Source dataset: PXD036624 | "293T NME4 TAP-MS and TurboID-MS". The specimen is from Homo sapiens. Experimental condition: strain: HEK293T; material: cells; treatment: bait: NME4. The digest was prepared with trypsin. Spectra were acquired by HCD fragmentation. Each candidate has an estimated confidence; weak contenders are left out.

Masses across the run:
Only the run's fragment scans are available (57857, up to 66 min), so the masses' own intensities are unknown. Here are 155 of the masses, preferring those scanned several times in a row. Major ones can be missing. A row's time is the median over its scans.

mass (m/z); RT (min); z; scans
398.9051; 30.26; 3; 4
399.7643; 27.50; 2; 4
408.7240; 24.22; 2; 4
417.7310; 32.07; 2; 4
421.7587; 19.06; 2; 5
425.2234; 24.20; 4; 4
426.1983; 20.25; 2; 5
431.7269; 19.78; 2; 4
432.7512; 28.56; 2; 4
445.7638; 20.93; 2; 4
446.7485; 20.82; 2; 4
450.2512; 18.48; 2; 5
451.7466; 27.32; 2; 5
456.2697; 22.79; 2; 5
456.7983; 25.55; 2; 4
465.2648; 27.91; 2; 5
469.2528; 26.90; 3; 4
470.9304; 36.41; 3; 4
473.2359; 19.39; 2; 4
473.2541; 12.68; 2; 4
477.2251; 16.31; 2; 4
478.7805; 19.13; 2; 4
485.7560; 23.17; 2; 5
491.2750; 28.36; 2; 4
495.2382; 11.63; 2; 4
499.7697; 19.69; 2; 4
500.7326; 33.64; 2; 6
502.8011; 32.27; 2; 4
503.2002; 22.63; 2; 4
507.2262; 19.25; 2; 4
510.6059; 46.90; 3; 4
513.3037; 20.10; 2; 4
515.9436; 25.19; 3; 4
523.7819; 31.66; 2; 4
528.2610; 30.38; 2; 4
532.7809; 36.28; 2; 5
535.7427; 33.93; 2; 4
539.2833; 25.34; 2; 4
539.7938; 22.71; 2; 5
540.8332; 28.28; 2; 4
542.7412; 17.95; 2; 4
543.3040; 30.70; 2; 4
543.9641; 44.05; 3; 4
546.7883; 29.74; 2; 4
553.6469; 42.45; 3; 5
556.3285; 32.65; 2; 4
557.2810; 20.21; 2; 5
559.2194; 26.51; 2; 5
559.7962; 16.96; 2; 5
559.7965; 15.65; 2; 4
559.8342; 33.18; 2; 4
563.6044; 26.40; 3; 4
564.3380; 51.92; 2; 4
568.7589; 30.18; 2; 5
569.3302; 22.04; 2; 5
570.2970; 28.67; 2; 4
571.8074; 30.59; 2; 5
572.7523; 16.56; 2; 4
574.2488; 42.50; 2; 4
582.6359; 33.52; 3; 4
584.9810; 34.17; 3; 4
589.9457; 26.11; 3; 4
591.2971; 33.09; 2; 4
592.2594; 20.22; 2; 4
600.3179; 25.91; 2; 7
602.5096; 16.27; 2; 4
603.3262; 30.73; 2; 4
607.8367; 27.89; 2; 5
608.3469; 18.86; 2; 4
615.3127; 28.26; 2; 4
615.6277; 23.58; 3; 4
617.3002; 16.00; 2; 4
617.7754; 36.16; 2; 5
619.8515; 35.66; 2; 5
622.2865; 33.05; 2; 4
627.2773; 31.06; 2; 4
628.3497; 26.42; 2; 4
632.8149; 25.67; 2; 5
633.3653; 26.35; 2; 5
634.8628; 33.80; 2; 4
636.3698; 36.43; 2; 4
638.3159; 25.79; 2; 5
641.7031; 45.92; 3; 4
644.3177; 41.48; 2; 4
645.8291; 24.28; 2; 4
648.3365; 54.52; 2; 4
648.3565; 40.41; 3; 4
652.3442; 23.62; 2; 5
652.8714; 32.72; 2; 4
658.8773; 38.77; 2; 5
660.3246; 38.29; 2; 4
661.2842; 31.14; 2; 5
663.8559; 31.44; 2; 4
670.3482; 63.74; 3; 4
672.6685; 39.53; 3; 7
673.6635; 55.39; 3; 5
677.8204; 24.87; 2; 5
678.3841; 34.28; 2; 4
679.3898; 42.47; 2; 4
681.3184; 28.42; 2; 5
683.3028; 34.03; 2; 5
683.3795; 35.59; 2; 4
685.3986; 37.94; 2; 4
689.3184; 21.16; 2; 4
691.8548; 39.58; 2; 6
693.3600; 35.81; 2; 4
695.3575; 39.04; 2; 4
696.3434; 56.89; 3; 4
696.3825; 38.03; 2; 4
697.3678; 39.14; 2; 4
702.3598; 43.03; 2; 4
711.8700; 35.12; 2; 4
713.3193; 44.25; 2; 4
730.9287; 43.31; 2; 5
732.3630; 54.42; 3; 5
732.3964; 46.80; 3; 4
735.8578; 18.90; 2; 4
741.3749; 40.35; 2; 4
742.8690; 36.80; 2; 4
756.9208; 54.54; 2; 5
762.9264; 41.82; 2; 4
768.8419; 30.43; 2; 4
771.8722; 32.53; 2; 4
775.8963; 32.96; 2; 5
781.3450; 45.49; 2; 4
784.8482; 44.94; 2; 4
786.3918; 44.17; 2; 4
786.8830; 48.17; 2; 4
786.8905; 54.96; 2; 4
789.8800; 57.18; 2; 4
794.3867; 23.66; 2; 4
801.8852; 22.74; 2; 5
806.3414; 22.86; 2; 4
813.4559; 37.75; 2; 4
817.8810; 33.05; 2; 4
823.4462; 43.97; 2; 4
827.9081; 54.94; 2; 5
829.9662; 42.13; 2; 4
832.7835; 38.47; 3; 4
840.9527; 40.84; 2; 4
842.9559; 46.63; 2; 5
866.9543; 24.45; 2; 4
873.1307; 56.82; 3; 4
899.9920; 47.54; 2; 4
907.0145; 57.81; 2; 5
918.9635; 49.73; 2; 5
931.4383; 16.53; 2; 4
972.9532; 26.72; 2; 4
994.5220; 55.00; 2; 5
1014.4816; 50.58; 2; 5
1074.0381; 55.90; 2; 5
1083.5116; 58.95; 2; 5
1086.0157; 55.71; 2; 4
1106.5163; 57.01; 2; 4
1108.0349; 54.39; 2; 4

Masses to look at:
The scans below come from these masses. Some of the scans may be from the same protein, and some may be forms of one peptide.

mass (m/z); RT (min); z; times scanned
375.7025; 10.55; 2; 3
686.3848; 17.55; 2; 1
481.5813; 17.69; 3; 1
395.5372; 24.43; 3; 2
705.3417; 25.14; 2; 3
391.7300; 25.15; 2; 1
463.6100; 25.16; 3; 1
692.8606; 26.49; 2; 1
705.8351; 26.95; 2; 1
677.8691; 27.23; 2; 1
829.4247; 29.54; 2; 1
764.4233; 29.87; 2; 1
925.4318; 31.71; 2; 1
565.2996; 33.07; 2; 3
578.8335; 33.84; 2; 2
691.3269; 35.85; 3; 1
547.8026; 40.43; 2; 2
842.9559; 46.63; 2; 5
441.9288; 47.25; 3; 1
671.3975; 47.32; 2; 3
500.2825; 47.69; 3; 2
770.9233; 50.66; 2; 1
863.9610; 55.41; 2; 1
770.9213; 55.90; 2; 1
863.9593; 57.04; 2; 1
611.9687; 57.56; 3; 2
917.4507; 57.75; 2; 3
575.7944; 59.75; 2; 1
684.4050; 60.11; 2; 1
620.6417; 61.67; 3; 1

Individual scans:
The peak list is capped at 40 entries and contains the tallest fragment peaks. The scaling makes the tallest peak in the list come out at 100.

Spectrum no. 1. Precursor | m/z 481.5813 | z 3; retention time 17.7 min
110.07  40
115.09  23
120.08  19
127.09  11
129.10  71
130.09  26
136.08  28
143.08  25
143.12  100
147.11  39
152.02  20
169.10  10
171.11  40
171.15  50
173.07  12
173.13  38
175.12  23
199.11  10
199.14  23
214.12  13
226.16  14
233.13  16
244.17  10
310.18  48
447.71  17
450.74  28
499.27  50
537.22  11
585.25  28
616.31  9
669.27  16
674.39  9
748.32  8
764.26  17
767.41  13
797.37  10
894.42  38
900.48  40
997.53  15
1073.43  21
Interpreted peaks:
499.27	y8(2+)
900.48	y7
450.74	y7(2+)
143.08	b2
175.12	y1
115.09	a2
997.53	y8
214.12	b3
674.39	y5
Best hit: AAAMTPPEEELKR
Probability correct: 0.99
From: Rab3 GTPase-activating protein catalytic subunit (RAB3GAP1, Q15042)

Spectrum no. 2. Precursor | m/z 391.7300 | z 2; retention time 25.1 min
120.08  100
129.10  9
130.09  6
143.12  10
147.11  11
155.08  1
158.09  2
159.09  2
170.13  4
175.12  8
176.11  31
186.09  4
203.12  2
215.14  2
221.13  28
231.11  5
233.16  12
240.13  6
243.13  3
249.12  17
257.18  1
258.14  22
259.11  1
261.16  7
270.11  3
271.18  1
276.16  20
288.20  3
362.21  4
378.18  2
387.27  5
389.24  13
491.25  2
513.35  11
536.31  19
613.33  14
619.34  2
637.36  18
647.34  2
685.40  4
Interpreted peaks: none made
Best hit: not identified

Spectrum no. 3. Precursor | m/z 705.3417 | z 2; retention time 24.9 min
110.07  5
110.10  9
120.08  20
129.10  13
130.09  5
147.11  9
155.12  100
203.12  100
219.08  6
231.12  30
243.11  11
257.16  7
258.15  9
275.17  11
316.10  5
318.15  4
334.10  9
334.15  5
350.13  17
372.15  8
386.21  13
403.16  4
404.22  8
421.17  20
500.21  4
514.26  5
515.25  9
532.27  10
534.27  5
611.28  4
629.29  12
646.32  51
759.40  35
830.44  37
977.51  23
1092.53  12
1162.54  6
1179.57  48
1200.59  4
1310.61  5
Interpreted peaks:
203.12	a2
646.32	y5
1179.57	y10
830.44	y7
759.40	y6
231.12	b2
977.51	y8
421.17	internal SDFA
120.08	imm(F)
350.13	internal SDF
129.10	y1-18
386.21	y3-18
1092.53	y9
629.29	y5-17
275.17	y2
243.11	internal NQ
532.27	y4
258.15	y2-17
515.25	y4-17
147.11	y1
404.22	y3
372.15	internal NQE
257.16	y2-18
1162.54	y10-17
219.08	internal MS
130.09	y1-17
514.26	y4-18
1310.61	y11
500.21	internal NQEQ
318.15	b3
Best hit: VMSDFAINQEQK
Probability correct: 0.99
From: Small ribosomal subunit protein mS39 (PTCD3, Q96EY7)

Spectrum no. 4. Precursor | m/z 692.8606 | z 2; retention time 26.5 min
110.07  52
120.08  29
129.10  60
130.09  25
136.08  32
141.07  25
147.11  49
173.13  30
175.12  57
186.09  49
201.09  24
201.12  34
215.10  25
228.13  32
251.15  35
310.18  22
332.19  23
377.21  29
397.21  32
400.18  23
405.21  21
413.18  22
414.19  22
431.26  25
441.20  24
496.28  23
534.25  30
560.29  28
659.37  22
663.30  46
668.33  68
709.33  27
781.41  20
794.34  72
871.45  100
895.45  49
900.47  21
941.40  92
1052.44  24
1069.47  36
Interpreted peaks:
871.45	y8
668.33	internal PDVEVQ
129.10	y1-18
147.11	y1
215.10	b2
130.09	y1-17
431.26	y4
441.20	internal PDVE
332.19	y3
659.37	y6
310.18	b3-18
Best hit: VDINAPDVEVQGK via the M+1 peak
Probability correct: 0.90
Probably co-isolated: GGAEQFMEETER, charge 2, m/z 692.30; its peaks: y1 175.12, b3 186.09, y3 405.21, y4 534.25, y5 663.30, y6 794.34, y7 941.40, y8 1069.47

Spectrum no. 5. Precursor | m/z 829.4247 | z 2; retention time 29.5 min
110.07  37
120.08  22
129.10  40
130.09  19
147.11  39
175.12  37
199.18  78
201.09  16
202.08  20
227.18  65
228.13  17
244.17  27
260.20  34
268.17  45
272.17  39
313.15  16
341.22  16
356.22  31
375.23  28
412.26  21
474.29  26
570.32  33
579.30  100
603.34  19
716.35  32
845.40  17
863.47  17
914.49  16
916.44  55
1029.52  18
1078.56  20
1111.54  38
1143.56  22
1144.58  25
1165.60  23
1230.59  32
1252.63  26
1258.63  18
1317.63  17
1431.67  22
Interpreted peaks:
579.30	y5
199.18	a2
227.18	b2
916.44	y8
129.10	y1-18
147.11	y1
110.07	imm(H)
1230.59	y11
120.08	imm(F)
1431.67	y13
1143.56	y10
202.08	internal NS
130.09	y1-17
1029.52	y9
228.13	internal LN
1317.63	y12
845.40	y7
341.22	b3
201.09	internal AE
Best hit: LLNSSNIAEHPGFMK
Probability correct: 0.99
From: CCR4-NOT transcription complex subunit 10 (CNOT10, Q9H9A5)

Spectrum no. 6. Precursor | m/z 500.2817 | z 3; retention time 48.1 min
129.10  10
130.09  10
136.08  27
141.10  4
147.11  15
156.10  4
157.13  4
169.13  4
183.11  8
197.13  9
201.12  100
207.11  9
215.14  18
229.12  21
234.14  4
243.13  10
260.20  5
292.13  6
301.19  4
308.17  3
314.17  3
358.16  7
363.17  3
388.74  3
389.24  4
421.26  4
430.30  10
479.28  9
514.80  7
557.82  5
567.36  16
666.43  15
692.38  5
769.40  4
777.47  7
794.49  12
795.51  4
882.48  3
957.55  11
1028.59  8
Interpreted peaks:
201.12	a2
136.08	imm(Y)
229.12	b2
215.14	internal LE-28
567.36	y5
666.43	y6
147.11	y1
794.49	y7
957.55	y8
129.10	y1-18
243.13	internal LE
430.30	y4
130.09	y1-17
479.28	y8(2+)
1028.59	y9
514.80	y9(2+)
777.47	y7-17
358.16	b3
292.13	internal YQ
260.20	y2
389.24	y7-17(2+)
421.26	internal HGLL
363.17	internal AYQ
308.17	internal HGL
314.17	internal ELA
Best hit: DLELAYQVHGLLK
Probability correct: 0.99
From: Small ribosomal subunit protein mS39 (PTCD3, Q96EY7)

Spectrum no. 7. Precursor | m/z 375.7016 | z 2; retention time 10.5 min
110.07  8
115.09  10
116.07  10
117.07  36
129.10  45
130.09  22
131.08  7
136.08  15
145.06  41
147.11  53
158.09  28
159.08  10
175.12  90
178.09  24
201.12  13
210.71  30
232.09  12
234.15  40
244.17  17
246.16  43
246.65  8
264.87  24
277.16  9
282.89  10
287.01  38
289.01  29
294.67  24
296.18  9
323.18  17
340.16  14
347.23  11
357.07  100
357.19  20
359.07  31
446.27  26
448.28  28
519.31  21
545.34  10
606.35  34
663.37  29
Interpreted peaks:
147.11	y1
129.10	y1-18
145.06	b2
234.15	y2
117.07	a2
606.35	y6
663.37	y7
448.28	y4
294.67	y6-18(2+)
130.09	y1-17
519.31	y5
323.18	y7-18(2+)
232.09	b3
347.23	y3
Best hit: SGSATLSK
Probability correct: 0.99
From: Small ribosomal subunit protein mS39 (PTCD3, Q96EY7)

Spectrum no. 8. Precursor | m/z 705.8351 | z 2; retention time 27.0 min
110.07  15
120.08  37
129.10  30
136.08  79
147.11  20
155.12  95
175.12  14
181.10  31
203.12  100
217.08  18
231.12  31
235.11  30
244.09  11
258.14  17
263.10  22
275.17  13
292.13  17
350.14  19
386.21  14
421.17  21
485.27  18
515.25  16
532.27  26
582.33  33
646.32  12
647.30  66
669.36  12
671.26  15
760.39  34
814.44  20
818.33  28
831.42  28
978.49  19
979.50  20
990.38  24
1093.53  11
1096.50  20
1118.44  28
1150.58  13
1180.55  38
Relative to scan 3, this peptide measures about 0.99 Da heavier. Recurring here: that scan's b2, y1, y2 and y4. Shifted by that mass: that scan's y5 to 647.30, y6 to 760.39, y7 to 831.42, y8 to 978.49, y9 to 1093.53.
Interpreted peaks:
203.12	a2
647.30	y5
1180.55	y10
120.08	imm(F)
760.39	y6
231.12	b2
129.10	y1-18
235.11	internal DF-28
831.42	y7
532.27	y4
263.10	internal DF
421.17	internal SDFA
979.50	y8+i
147.11	y1
350.14	internal SDF
978.49	y8
258.14	y2-17
515.25	y4-17
386.21	y3-18
275.17	y2
1093.53	y9
244.09	internal N(+0.98)Q
Best hit: VMSDFAIN(+0.98)QEQK
Probability correct: 0.98
From: Small ribosomal subunit protein mS39 (PTCD3, Q96EY7)

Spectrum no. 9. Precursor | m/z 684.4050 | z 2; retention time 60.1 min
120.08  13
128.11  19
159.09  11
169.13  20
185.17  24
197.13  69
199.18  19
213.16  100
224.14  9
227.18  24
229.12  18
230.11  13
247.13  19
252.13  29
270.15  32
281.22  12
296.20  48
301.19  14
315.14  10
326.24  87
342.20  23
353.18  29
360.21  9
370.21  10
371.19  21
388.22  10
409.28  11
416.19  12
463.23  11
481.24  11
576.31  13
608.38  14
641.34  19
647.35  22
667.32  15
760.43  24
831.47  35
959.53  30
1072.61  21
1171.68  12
Interpreted peaks:
197.13	b2
296.20	b3
831.47	y8
959.53	y9
760.43	y7
647.35	y6
1072.61	y10
169.13	a2
608.38	b6
576.31	y5
1171.68	y11
409.28	b4
Best hit: (+26.02)-VAVLQALASTVNR
Probability correct: 0.85
Could also be: another sequence or form, probability 0.15
From: Small ribosomal subunit protein mS39 (PTCD3, Q96EY7)

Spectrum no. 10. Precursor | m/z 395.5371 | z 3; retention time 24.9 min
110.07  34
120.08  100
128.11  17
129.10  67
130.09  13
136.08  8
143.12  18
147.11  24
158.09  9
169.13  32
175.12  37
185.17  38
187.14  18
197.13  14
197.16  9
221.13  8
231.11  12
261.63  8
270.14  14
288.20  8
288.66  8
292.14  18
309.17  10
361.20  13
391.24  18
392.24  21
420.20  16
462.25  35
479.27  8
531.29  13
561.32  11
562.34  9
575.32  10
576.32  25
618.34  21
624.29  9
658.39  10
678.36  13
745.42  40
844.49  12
Interpreted peaks:
120.08	imm(F)
175.12	y1
462.25	y3
110.07	imm(H)
618.34	y5
292.14	b3
420.20	b4
361.20	y2
158.09	y1-17
624.29	b6
Best hit: (+26.02)-AGHQFGVTWR
Probability correct: 0.85
Could also be: another sequence or form, probability 0.15
From: Small ribosomal subunit protein mS39 (PTCD3, Q96EY7)

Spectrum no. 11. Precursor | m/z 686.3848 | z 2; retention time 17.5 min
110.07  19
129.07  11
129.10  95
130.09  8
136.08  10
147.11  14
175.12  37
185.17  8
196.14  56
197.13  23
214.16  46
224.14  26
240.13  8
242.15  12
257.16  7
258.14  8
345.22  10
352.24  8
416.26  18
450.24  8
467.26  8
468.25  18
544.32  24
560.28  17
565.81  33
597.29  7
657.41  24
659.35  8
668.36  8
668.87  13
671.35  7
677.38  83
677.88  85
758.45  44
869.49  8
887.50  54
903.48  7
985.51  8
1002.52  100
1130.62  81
Interpreted peaks:
1002.52	y9
677.88	p-17(2+)
677.38	p-18(2+)
1130.62	y10
887.50	y8
214.16	a2
758.45	y7
175.12	y1
565.81	y10(2+)
224.14	b2-18
544.32	y5
657.41	y6
468.25	b4-17
416.26	y4
242.15	b2
345.22	y3
467.26	b4-18
869.49	y8-18
352.24	b3-18
257.16	y2-17
597.29	b5-17
Best hit: QIKDETLQAAVR
Probability correct: 0.99
From: Calcium-independent phospholipase A2-gamma (PNPLA8, Q9NP80)

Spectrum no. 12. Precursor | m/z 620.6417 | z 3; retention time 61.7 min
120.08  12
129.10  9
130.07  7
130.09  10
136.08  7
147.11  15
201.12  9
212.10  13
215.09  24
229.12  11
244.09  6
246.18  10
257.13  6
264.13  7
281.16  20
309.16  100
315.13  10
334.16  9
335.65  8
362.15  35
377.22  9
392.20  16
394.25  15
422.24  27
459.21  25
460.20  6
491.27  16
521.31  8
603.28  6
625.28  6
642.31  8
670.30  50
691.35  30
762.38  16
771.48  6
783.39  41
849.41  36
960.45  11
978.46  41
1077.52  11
Interpreted peaks:
309.16	internal PPN
670.30	b6
783.39	b7
978.46	y9
849.41	y8
362.15	b3
691.35	y6
422.24	internal PPNI
459.21	b4
215.09	b2
491.27	y4
762.38	y7
147.11	y1
212.10	internal PN
120.08	imm(F)
1077.52	y10
960.45	y9-18
229.12	internal VE
130.09	y1-17
246.18	y2
315.13	internal AEN
334.16	a3
377.22	y3
129.10	y1-18
201.12	internal VE-28
521.31	internal PPNIV
642.31	a6
130.07	a1
603.28	y5-17
244.09	internal EN
Best hit: (+26.02)-MGFPPNIVESAAENMVK
Probability correct: 0.85
Could also be: another sequence or form, probability 0.15
From: Succinate--CoA ligase [ADP-forming] subunit beta, mitochondrial (SUCLA2, Q9P2R7)

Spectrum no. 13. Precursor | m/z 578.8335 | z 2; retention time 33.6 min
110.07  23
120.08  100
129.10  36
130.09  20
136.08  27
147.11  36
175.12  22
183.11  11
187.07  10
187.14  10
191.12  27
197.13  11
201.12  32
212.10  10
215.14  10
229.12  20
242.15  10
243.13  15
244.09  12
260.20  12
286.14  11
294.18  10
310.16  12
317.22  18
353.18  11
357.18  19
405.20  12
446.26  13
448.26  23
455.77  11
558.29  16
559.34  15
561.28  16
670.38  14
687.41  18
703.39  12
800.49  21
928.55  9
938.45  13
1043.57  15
Interpreted peaks:
147.11	y1
129.10	y1-18
201.12	a2
800.49	y7
229.12	b2
130.09	y1-17
357.18	b3
687.41	y6
317.22	y3
1043.57	y9
670.38	y6-17
446.26	y4
260.20	y2
455.77	y8-18(2+)
928.55	y8
Best hit: LDQLQLEGLK
Probability correct: 0.99
From: Calcium-independent phospholipase A2-gamma (PNPLA8, Q9NP80)

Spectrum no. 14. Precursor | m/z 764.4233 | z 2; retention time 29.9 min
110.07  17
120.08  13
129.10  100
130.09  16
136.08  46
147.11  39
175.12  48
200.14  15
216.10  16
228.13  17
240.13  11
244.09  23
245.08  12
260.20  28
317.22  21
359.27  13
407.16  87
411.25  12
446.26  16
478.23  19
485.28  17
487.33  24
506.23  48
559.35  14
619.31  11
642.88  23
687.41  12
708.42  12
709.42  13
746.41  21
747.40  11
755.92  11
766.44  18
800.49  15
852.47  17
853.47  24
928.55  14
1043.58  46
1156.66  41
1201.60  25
Compared with scan 13, the neutral mass is about 371.18 Da heavier. Shared peaks include scan 13's y1, y2, y3, y4, y6, y7, y8 and y9.
Interpreted peaks:
129.10	y1-18
1043.58	y9
1156.66	y10
147.11	y1
260.20	y2
244.09	b2
642.88	y11(2+)
317.22	y3
485.28	b4
216.10	a2
130.09	y1-17
446.26	y4
800.49	y7
559.35	y5
928.55	y8
687.41	y6
Best hit: NEKLDQLQLEGLK
Probability correct: 0.99
From: Calcium-independent phospholipase A2-gamma (PNPLA8, Q9NP80)

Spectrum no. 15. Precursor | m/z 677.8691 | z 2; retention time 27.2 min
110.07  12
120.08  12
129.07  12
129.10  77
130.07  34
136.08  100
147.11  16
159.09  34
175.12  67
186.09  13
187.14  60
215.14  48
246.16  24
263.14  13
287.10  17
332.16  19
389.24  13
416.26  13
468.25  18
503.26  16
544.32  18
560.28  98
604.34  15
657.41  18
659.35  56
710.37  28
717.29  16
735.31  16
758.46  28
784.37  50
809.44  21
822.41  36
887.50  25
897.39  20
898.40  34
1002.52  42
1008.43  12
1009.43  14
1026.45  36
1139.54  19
Compared with scan 11, this peptide measures about 17.03 Da lighter. Shared peaks include that scan's y1, y4, y5, y6, y7, y8 and y9.
Interpreted peaks:
175.12	y1
1002.52	y9
758.46	y7
887.50	y8
657.41	y6
468.25	b4
544.32	y5
416.26	y4
Best hit: (-17.03)-QIKDETLQAAVR
Probability correct: 0.99
From: Calcium-independent phospholipase A2-gamma (PNPLA8, Q9NP80)

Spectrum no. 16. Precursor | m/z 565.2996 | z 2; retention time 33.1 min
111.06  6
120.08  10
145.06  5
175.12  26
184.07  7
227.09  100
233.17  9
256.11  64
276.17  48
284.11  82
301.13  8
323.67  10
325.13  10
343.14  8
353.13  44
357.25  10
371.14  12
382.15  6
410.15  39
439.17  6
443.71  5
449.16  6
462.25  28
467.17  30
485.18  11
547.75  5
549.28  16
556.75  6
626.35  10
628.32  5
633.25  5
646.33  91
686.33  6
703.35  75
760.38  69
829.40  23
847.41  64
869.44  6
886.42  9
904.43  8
Interpreted peaks:
626.35	y6
120.08	imm(F)
357.25	y3
233.17	a2
869.44	y8
Best hit: LFDQPGDPLK
Probability correct: 0.90
From: Small ribosomal subunit protein mS39 (PTCD3, Q96EY7)

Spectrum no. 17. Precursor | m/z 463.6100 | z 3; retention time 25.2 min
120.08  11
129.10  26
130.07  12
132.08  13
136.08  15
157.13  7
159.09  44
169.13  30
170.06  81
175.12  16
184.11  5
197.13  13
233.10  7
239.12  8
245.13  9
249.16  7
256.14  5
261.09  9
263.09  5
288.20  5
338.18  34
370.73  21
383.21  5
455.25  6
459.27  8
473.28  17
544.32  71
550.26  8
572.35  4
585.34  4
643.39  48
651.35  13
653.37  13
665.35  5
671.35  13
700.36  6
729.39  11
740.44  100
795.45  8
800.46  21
Interpreted peaks:
800.46	y7
175.12	y1
120.08	imm(F)
157.13	a2
288.20	y2
Best hit: LAQFKPSSQILR via the M+1 peak
Probability correct: 0.60
Could also be: another sequence or form, probability 0.40
From: Calcium-independent phospholipase A2-gamma (PNPLA8, Q9NP80), if the peptide is right

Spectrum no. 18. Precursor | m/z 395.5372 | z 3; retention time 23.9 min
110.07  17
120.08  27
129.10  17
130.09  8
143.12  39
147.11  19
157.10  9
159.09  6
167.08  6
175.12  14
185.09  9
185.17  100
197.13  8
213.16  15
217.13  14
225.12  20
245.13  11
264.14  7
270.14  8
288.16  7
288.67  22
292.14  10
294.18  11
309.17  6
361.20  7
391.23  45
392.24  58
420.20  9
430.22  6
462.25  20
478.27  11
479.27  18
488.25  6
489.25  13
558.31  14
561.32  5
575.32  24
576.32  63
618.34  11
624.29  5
Same precursor as scan 10. Recurring here: that scan's b3, b4, b6, y1, y2, y3 and y5.
Interpreted peaks:
120.08	imm(F)
462.25	y3
110.07	imm(H)
175.12	y1
618.34	y5
292.14	b3
420.20	b4
361.20	y2
159.09	imm(W)
624.29	b6
561.32	y4
Best hit: (+26.02)-AGHQFGVTWR
Probability correct: 0.65
Could also be: another sequence or form, probability 0.35
From: Small ribosomal subunit protein mS39 (PTCD3, Q96EY7), if the peptide is right

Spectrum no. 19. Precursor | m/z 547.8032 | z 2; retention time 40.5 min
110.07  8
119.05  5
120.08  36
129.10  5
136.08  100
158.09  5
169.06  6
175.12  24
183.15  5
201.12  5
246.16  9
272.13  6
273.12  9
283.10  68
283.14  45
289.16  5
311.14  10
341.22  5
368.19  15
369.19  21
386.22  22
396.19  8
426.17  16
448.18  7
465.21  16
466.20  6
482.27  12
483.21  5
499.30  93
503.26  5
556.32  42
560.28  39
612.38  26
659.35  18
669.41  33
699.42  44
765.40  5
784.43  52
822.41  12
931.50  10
Interpreted peaks:
499.30	y4
283.10	b3
699.42	y6
612.38	y5
175.12	y1
465.21	b5-18
368.19	a4
482.27	y4-17
396.19	b4
169.06	b2
272.13	y2-17
158.09	y1-17
289.16	y2
Best hit: (-17.03)-QGNLSLPLNR
Probability correct: 0.98
From: NAD kinase 2, mitochondrial (NADK2, Q4G0N4)
Probably co-isolated: YFDLGLPNR, charge 2, m/z 547.78; its peaks: b2 311.14, y3 386.22, b3 426.17, y5 556.32, y6 669.41, y7 784.43, y8 931.50

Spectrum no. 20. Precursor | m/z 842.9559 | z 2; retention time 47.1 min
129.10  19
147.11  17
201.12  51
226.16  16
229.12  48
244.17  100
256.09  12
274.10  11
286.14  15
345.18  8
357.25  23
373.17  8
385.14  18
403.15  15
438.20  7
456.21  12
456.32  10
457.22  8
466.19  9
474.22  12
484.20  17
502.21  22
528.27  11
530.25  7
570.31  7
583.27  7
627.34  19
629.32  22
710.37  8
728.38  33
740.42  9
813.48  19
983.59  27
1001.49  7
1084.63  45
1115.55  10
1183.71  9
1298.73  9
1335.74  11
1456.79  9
Interpreted peaks:
244.17	y2
201.12	a2
229.12	b2
1084.63	y10
983.59	y9
357.25	y3
502.21	b5
129.10	y1-18
813.48	y7
147.11	y1
484.20	b5-18
226.16	y2-18
403.15	internal EGTD
286.14	b3
256.09	internal GTD-18
474.22	a5
274.10	internal GTD
456.32	y4
1456.79	y14
1183.71	y11
1298.73	y12
373.17	internal GTDV
583.27	b6-18
1001.49	b10
Best hit: VEGTDVTGIEEVVIPK
Probability correct: 0.99
From: Small ribosomal subunit protein mS39 (PTCD3, Q96EY7)

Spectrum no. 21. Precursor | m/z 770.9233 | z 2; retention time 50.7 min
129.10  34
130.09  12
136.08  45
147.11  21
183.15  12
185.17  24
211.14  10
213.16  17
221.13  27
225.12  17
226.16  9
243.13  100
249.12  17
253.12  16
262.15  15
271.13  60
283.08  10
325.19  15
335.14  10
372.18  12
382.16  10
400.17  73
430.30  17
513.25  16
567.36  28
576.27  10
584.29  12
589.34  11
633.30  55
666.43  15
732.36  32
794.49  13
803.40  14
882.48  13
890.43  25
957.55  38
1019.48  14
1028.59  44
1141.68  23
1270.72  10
Against scan 6, this peptide measures about 42.01 Da heavier. Recurring here: scan 6's y1, y4, y5, y6, y7, y8 and y9. Shifted by that mass: scan 6's b2 to 271.13, b3 to 400.17.
Interpreted peaks:
243.13	a2
400.17	b3
271.13	b2
136.08	imm(Y)
1028.59	y9
957.55	y8
129.10	y1-18
567.36	y5
1141.68	y10
147.11	y1
430.30	y4
513.25	b4
253.12	b2-18
666.43	y6
794.49	y7
130.09	y1-17
584.29	b5
372.18	a3
576.27	b10-17(2+)
1270.72	y11
382.16	b3-18
Best hit: (+42.01)-DLELAYQVHGLLK
Probability correct: 0.65
Could also be: another sequence or form, probability 0.35
From: Small ribosomal subunit protein mS39 (PTCD3, Q96EY7), if the peptide is right

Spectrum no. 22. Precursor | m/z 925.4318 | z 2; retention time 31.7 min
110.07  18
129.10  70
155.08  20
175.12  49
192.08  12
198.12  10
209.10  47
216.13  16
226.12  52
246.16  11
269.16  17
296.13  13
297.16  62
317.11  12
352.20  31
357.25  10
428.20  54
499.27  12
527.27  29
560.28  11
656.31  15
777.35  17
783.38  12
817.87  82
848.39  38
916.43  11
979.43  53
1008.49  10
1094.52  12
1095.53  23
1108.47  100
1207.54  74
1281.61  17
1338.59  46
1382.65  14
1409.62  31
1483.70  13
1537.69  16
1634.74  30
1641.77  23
Interpreted peaks:
1108.47	y10
817.87	y16(2+)
1207.54	y11
297.16	internal PGAA
428.20	internal PGAAM
979.43	y9
226.12	internal PGA
175.12	y1
1338.59	y12
848.39	y8
352.20	b4-18
1409.62	y13
1634.74	y16
527.27	internal PGAAMV
155.08	internal PG
777.35	y7
1537.69	y15
216.13	b2
916.43	p-18(2+)
198.12	b2-18
Best hit: SKPGAAMVEMADGYAVD(-18.01)R
Probability correct: 0.45
Could also be: SKPGAAMVEMAD(-18.01)GYAVDR, probability 0.45; another sequence or form, probability 0.10
These differ only in where the modification sits.
From: Heterogeneous nuclear ribonucleoprotein L (HNRNPL, P14866)

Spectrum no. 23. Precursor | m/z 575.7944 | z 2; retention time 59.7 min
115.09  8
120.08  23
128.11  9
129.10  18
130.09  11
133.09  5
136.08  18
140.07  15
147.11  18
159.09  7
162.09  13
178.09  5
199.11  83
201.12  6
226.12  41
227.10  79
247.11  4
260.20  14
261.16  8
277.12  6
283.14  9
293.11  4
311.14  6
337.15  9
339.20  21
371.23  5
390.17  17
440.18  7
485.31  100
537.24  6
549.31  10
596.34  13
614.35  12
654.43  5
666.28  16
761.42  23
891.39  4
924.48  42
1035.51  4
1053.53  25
Interpreted peaks:
485.31	y4
199.11	a2
227.10	b2
924.48	y7
226.12	internal PQ
1053.53	y8
120.08	imm(F)
761.42	y6
339.20	internal PQI
147.11	y1
136.08	imm(Y)
129.10	y1-18
390.17	b3
666.28	b5
260.20	y2
596.34	y5-18
614.35	y5
130.09	y1-17
283.14	internal YF-28
440.18	internal EYF
311.14	internal YF
277.12	internal FE
537.24	b4
371.23	y3-17
293.11	internal EY
1035.51	y8-18
891.39	b7
Best hit: PEYFEPQIK
Probability correct: 0.99
From: Small ribosomal subunit protein mS39 (PTCD3, Q96EY7)

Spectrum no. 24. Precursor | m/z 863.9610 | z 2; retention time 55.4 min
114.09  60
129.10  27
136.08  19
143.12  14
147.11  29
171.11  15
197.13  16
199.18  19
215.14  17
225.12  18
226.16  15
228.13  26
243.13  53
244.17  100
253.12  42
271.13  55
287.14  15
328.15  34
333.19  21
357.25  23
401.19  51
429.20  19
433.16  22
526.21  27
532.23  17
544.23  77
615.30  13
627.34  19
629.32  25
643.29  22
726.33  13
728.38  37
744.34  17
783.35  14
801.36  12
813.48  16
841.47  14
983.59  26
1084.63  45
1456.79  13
Relative to scan 20, the neutral mass is about 42.01 Da heavier. The peaks in common include scan 20's y1, y2, y3, y7, y9, y10 and y14. Shifted by that mass: that scan's b2 to 271.13, b3 to 328.15, b5 to 544.23.
Interpreted peaks:
244.17	y2
544.23	b5
114.09	a1
271.13	b2
243.13	a2
1084.63	y10
253.12	b2-18
328.15	b3
147.11	y1
129.10	y1-18
526.21	b5-18
983.59	y9
357.25	y3
643.29	b6
429.20	b4
744.34	b7
813.48	y7
226.16	y2-18
171.11	internal GI
783.35	b8-18
143.12	internal GI-28
615.30	a6
726.33	b7-18
1456.79	y14
Best hit: (+42.01)-VEGTDVTGIEEVVIPK
Probability correct: 0.90
From: Small ribosomal subunit protein mS39 (PTCD3, Q96EY7)

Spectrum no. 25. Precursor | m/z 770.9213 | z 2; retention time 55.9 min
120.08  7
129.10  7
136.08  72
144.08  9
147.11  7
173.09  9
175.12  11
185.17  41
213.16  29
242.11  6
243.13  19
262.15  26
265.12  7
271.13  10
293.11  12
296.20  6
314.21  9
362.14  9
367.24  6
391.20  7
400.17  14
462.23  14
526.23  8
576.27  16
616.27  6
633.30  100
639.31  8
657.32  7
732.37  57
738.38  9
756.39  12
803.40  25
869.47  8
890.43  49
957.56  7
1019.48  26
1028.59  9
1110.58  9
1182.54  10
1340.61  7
Interpreted peaks: none made
Best hit: unknown

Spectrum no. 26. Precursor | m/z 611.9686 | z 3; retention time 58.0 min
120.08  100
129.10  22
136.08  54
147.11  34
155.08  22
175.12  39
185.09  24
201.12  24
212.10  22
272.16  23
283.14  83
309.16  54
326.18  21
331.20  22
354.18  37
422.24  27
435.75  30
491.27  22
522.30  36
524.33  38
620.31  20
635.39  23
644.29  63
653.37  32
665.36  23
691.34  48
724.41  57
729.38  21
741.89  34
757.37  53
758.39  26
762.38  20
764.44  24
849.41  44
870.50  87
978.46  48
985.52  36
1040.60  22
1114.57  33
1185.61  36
Against scan 12, this peptide measures about 26.02 Da lighter. Shared peaks include that scan's y1, y4, y6, y7, y8 and y9. Shifted by that mass: scan 12's b6 to 644.29, b7 to 757.37.
Interpreted peaks:
120.08	imm(F)
644.29	b6
309.16	internal PPN
757.37	b7
691.34	y6
978.46	y9
849.41	y8
147.11	y1
422.24	internal PPNI
491.27	y4
129.10	y1-18
729.38	a7
620.31	y5
762.38	y7
Best hit: MGFPPNIVESAAENMVK
Probability correct: 0.99
From: Succinate--CoA ligase [ADP-forming] subunit beta, mitochondrial (SUCLA2, Q9P2R7)

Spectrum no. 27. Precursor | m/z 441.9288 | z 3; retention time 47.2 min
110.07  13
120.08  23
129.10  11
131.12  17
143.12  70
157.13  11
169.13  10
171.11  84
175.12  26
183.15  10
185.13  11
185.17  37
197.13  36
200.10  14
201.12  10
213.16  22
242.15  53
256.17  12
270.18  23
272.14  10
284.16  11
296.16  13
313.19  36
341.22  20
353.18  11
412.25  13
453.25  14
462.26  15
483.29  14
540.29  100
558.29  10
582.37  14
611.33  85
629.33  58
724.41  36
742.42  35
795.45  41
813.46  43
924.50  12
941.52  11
Interpreted peaks:
540.29	y5-18
611.33	y6-18
171.11	b2
143.12	a2
629.33	y6
242.15	internal LQ
813.46	y8
795.45	y8-18
185.17	internal VL-28
313.19	internal LQA
724.41	y7-18
742.42	y7
175.12	y1
270.18	b3
213.16	internal VL
341.22	internal VLQ
462.26	y9-18(2+)
582.37	b6
200.10	internal QA
412.25	internal AVLQ
256.17	internal ALA
924.50	y9-17
185.13	internal AL
157.13	internal AL-28
941.52	y9
272.14	y2-17
Best hit: VAVLQALAST(-18.01)VNR
Probability correct: 0.50
Could also be: VAVLQALAS(-18.01)TVNR, probability 0.40
These differ only in where the modification sits.
From: Small ribosomal subunit protein mS39 (PTCD3, Q96EY7)

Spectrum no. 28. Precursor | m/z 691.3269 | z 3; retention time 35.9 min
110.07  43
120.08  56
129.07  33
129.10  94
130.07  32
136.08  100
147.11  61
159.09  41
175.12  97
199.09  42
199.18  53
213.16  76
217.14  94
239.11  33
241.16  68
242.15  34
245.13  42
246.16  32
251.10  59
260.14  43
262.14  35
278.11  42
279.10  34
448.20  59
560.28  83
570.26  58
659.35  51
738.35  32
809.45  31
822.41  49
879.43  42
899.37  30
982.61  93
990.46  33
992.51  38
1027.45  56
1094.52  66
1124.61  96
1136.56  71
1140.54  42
Interpreted peaks:
136.08	imm(Y)
129.10	y1-18
147.11	y1
159.09	imm(W)
990.46	y8
Best hit: WYSPRDYIEEEVIDEK via the M+1 peak
Probability correct: 0.50
Could also be: another sequence or form, probability 0.50
From: Rab3 GTPase-activating protein catalytic subunit (RAB3GAP1, Q15042), if the peptide is right

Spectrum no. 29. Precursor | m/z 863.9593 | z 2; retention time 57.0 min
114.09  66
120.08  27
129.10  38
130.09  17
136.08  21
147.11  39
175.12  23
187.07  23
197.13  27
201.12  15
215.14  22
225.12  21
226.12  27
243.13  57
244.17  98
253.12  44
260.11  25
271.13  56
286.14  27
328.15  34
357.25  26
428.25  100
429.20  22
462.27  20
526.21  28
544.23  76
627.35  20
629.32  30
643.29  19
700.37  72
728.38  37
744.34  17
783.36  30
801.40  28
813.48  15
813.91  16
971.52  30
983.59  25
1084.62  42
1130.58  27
The same precursor as scan 24, but 2 min later. Recurring here: scan 24's b6, b7, y1, y2, y3, y7, y9 and y10.
Interpreted peaks:
244.17	y2
544.23	b5
114.09	a1
243.13	a2
271.13	b2
253.12	b2-18
1084.62	y10
147.11	y1
129.10	y1-18
328.15	b3
783.36	b8-18
526.21	b5-18
357.25	y3
983.59	y9
187.07	internal EG
429.20	b4
643.29	b6
130.09	y1-17
744.34	b7
201.12	internal VT
813.48	y7
Best hit: (+42.01)-VEGTDVTGIEEVVIPK
Probability correct: 0.90
From: Small ribosomal subunit protein mS39 (PTCD3, Q96EY7)

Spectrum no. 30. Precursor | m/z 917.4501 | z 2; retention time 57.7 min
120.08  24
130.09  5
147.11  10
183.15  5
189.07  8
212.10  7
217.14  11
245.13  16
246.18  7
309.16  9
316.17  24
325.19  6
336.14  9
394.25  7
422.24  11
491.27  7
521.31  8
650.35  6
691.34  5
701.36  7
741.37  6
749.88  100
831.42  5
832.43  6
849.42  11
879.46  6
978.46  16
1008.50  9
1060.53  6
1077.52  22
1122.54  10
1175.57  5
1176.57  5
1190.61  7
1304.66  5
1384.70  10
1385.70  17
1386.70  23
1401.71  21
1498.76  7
The same neutral mass as scan 26, in a different charge state and at about the same time. Shared peaks include scan 26's y1, y4, y6, y8 and y9.
Interpreted peaks:
749.88	y14(2+)
120.08	imm(F)
1077.52	y10
1401.71	y13
978.46	y9
422.24	internal PPNI
849.42	y8
147.11	y1
336.14	b3
309.16	internal PPN
521.31	internal PPNIV
189.07	b2
246.18	y2
491.27	y4
701.36	y13(2+)
1190.61	y11
212.10	internal PN
1498.76	y14
650.35	internal PPNIVE
741.37	y14-17(2+)
325.19	internal PNI
691.34	y6
130.09	y1-17
1304.66	y12
Best hit: MGFPPNIVESAAENMVK
Probability correct: 0.99
From: Succinate--CoA ligase [ADP-forming] subunit beta, mitochondrial (SUCLA2, Q9P2R7)

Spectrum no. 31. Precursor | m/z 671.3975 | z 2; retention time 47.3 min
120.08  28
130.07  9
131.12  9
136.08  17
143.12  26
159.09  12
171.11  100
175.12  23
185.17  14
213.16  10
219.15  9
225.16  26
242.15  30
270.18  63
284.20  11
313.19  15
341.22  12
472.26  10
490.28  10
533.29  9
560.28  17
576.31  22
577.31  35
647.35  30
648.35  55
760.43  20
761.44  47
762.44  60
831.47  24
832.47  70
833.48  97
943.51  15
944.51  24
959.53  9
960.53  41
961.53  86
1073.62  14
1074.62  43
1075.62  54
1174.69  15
Against scan 9, this peptide measures about 26.01 Da lighter. Shared peaks include scan 9's y5, y6, y7, y8 and y9. Shifted by that mass: scan 9's b2 to 171.11, b3 to 270.18.
Interpreted peaks:
171.11	b2
270.18	b3
647.35	y6
143.12	a2
831.47	y8
175.12	y1
576.31	y5
760.43	y7
313.19	internal LQA
341.22	internal VLQ
284.20	internal AVL
959.53	y9
Best hit: VAVLQALASTVNR
Probability correct: 0.99
From: Small ribosomal subunit protein mS39 (PTCD3, Q96EY7)

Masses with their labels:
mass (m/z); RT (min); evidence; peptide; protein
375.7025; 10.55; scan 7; SGSATLSK; PTCD3
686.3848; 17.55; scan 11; QIKDETLQAAVR; PNPLA8
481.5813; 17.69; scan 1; AAAMTPPEEELKR; RAB3GAP1
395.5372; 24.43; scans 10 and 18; (+26.02)-AGHQFGVTWR; PTCD3
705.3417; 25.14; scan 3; VMSDFAINQEQK; PTCD3
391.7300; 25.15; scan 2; unassigned; -
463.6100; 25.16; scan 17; LAQFKPSSQILR via the M+1 peak (uncertain); PNPLA8, if the peptide is right
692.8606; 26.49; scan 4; VDINAPDVEVQGK via the M+1 peak; -
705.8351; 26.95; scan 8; VMSDFAIN(+0.98)QEQK; PTCD3
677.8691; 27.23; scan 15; (-17.03)-QIKDETLQAAVR; PNPLA8
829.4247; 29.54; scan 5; LLNSSNIAEHPGFMK; CNOT10
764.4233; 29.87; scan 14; NEKLDQLQLEGLK; PNPLA8
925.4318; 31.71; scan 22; SKPGAAMVEMADGYAVD(-18.01)R (site uncertain); HNRNPL
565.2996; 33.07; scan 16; LFDQPGDPLK; PTCD3
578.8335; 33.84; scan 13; LDQLQLEGLK; PNPLA8
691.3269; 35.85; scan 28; WYSPRDYIEEEVIDEK via the M+1 peak (only a guess); RAB3GAP1, if the peptide is right
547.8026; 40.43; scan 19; (-17.03)-QGNLSLPLNR; NADK2
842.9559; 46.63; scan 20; VEGTDVTGIEEVVIPK; PTCD3
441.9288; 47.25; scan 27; VAVLQALAST(-18.01)VNR (site uncertain); PTCD3
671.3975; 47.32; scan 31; VAVLQALASTVNR; PTCD3
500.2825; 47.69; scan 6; DLELAYQVHGLLK; PTCD3
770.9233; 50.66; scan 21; (+42.01)-DLELAYQVHGLLK (uncertain); PTCD3, if the peptide is right
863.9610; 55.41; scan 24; (+42.01)-VEGTDVTGIEEVVIPK; PTCD3
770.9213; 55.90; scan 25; unassigned; -
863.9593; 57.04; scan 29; (+42.01)-VEGTDVTGIEEVVIPK; PTCD3
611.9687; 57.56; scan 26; MGFPPNIVESAAENMVK; SUCLA2
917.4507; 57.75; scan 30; MGFPPNIVESAAENMVK; SUCLA2
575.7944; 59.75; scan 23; PEYFEPQIK; PTCD3
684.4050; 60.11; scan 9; (+26.02)-VAVLQALASTVNR; PTCD3
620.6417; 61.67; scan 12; (+26.02)-MGFPPNIVESAAENMVK; SUCLA2

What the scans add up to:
- Scans 3, 6, 7, 8, 9, 10, 16, 20, 23, 24, 27, 29 and 31: 8 peptides of Small ribosomal subunit protein mS39 (PTCD3, Q96EY7). These scans cover residues 38-61, 68-80, 142-150, 230-239, 378-387, 428-440 and 649-660 of its 689 residues. Scans 18 and 21 may belong here too.
- Scans 11, 13, 14 and 15: 3 peptides of Calcium-independent phospholipase A2-gamma (PNPLA8, Q9NP80). These scans cover residues 414-425 and 724-736 of its 782 residues. Scan 17 may belong here too.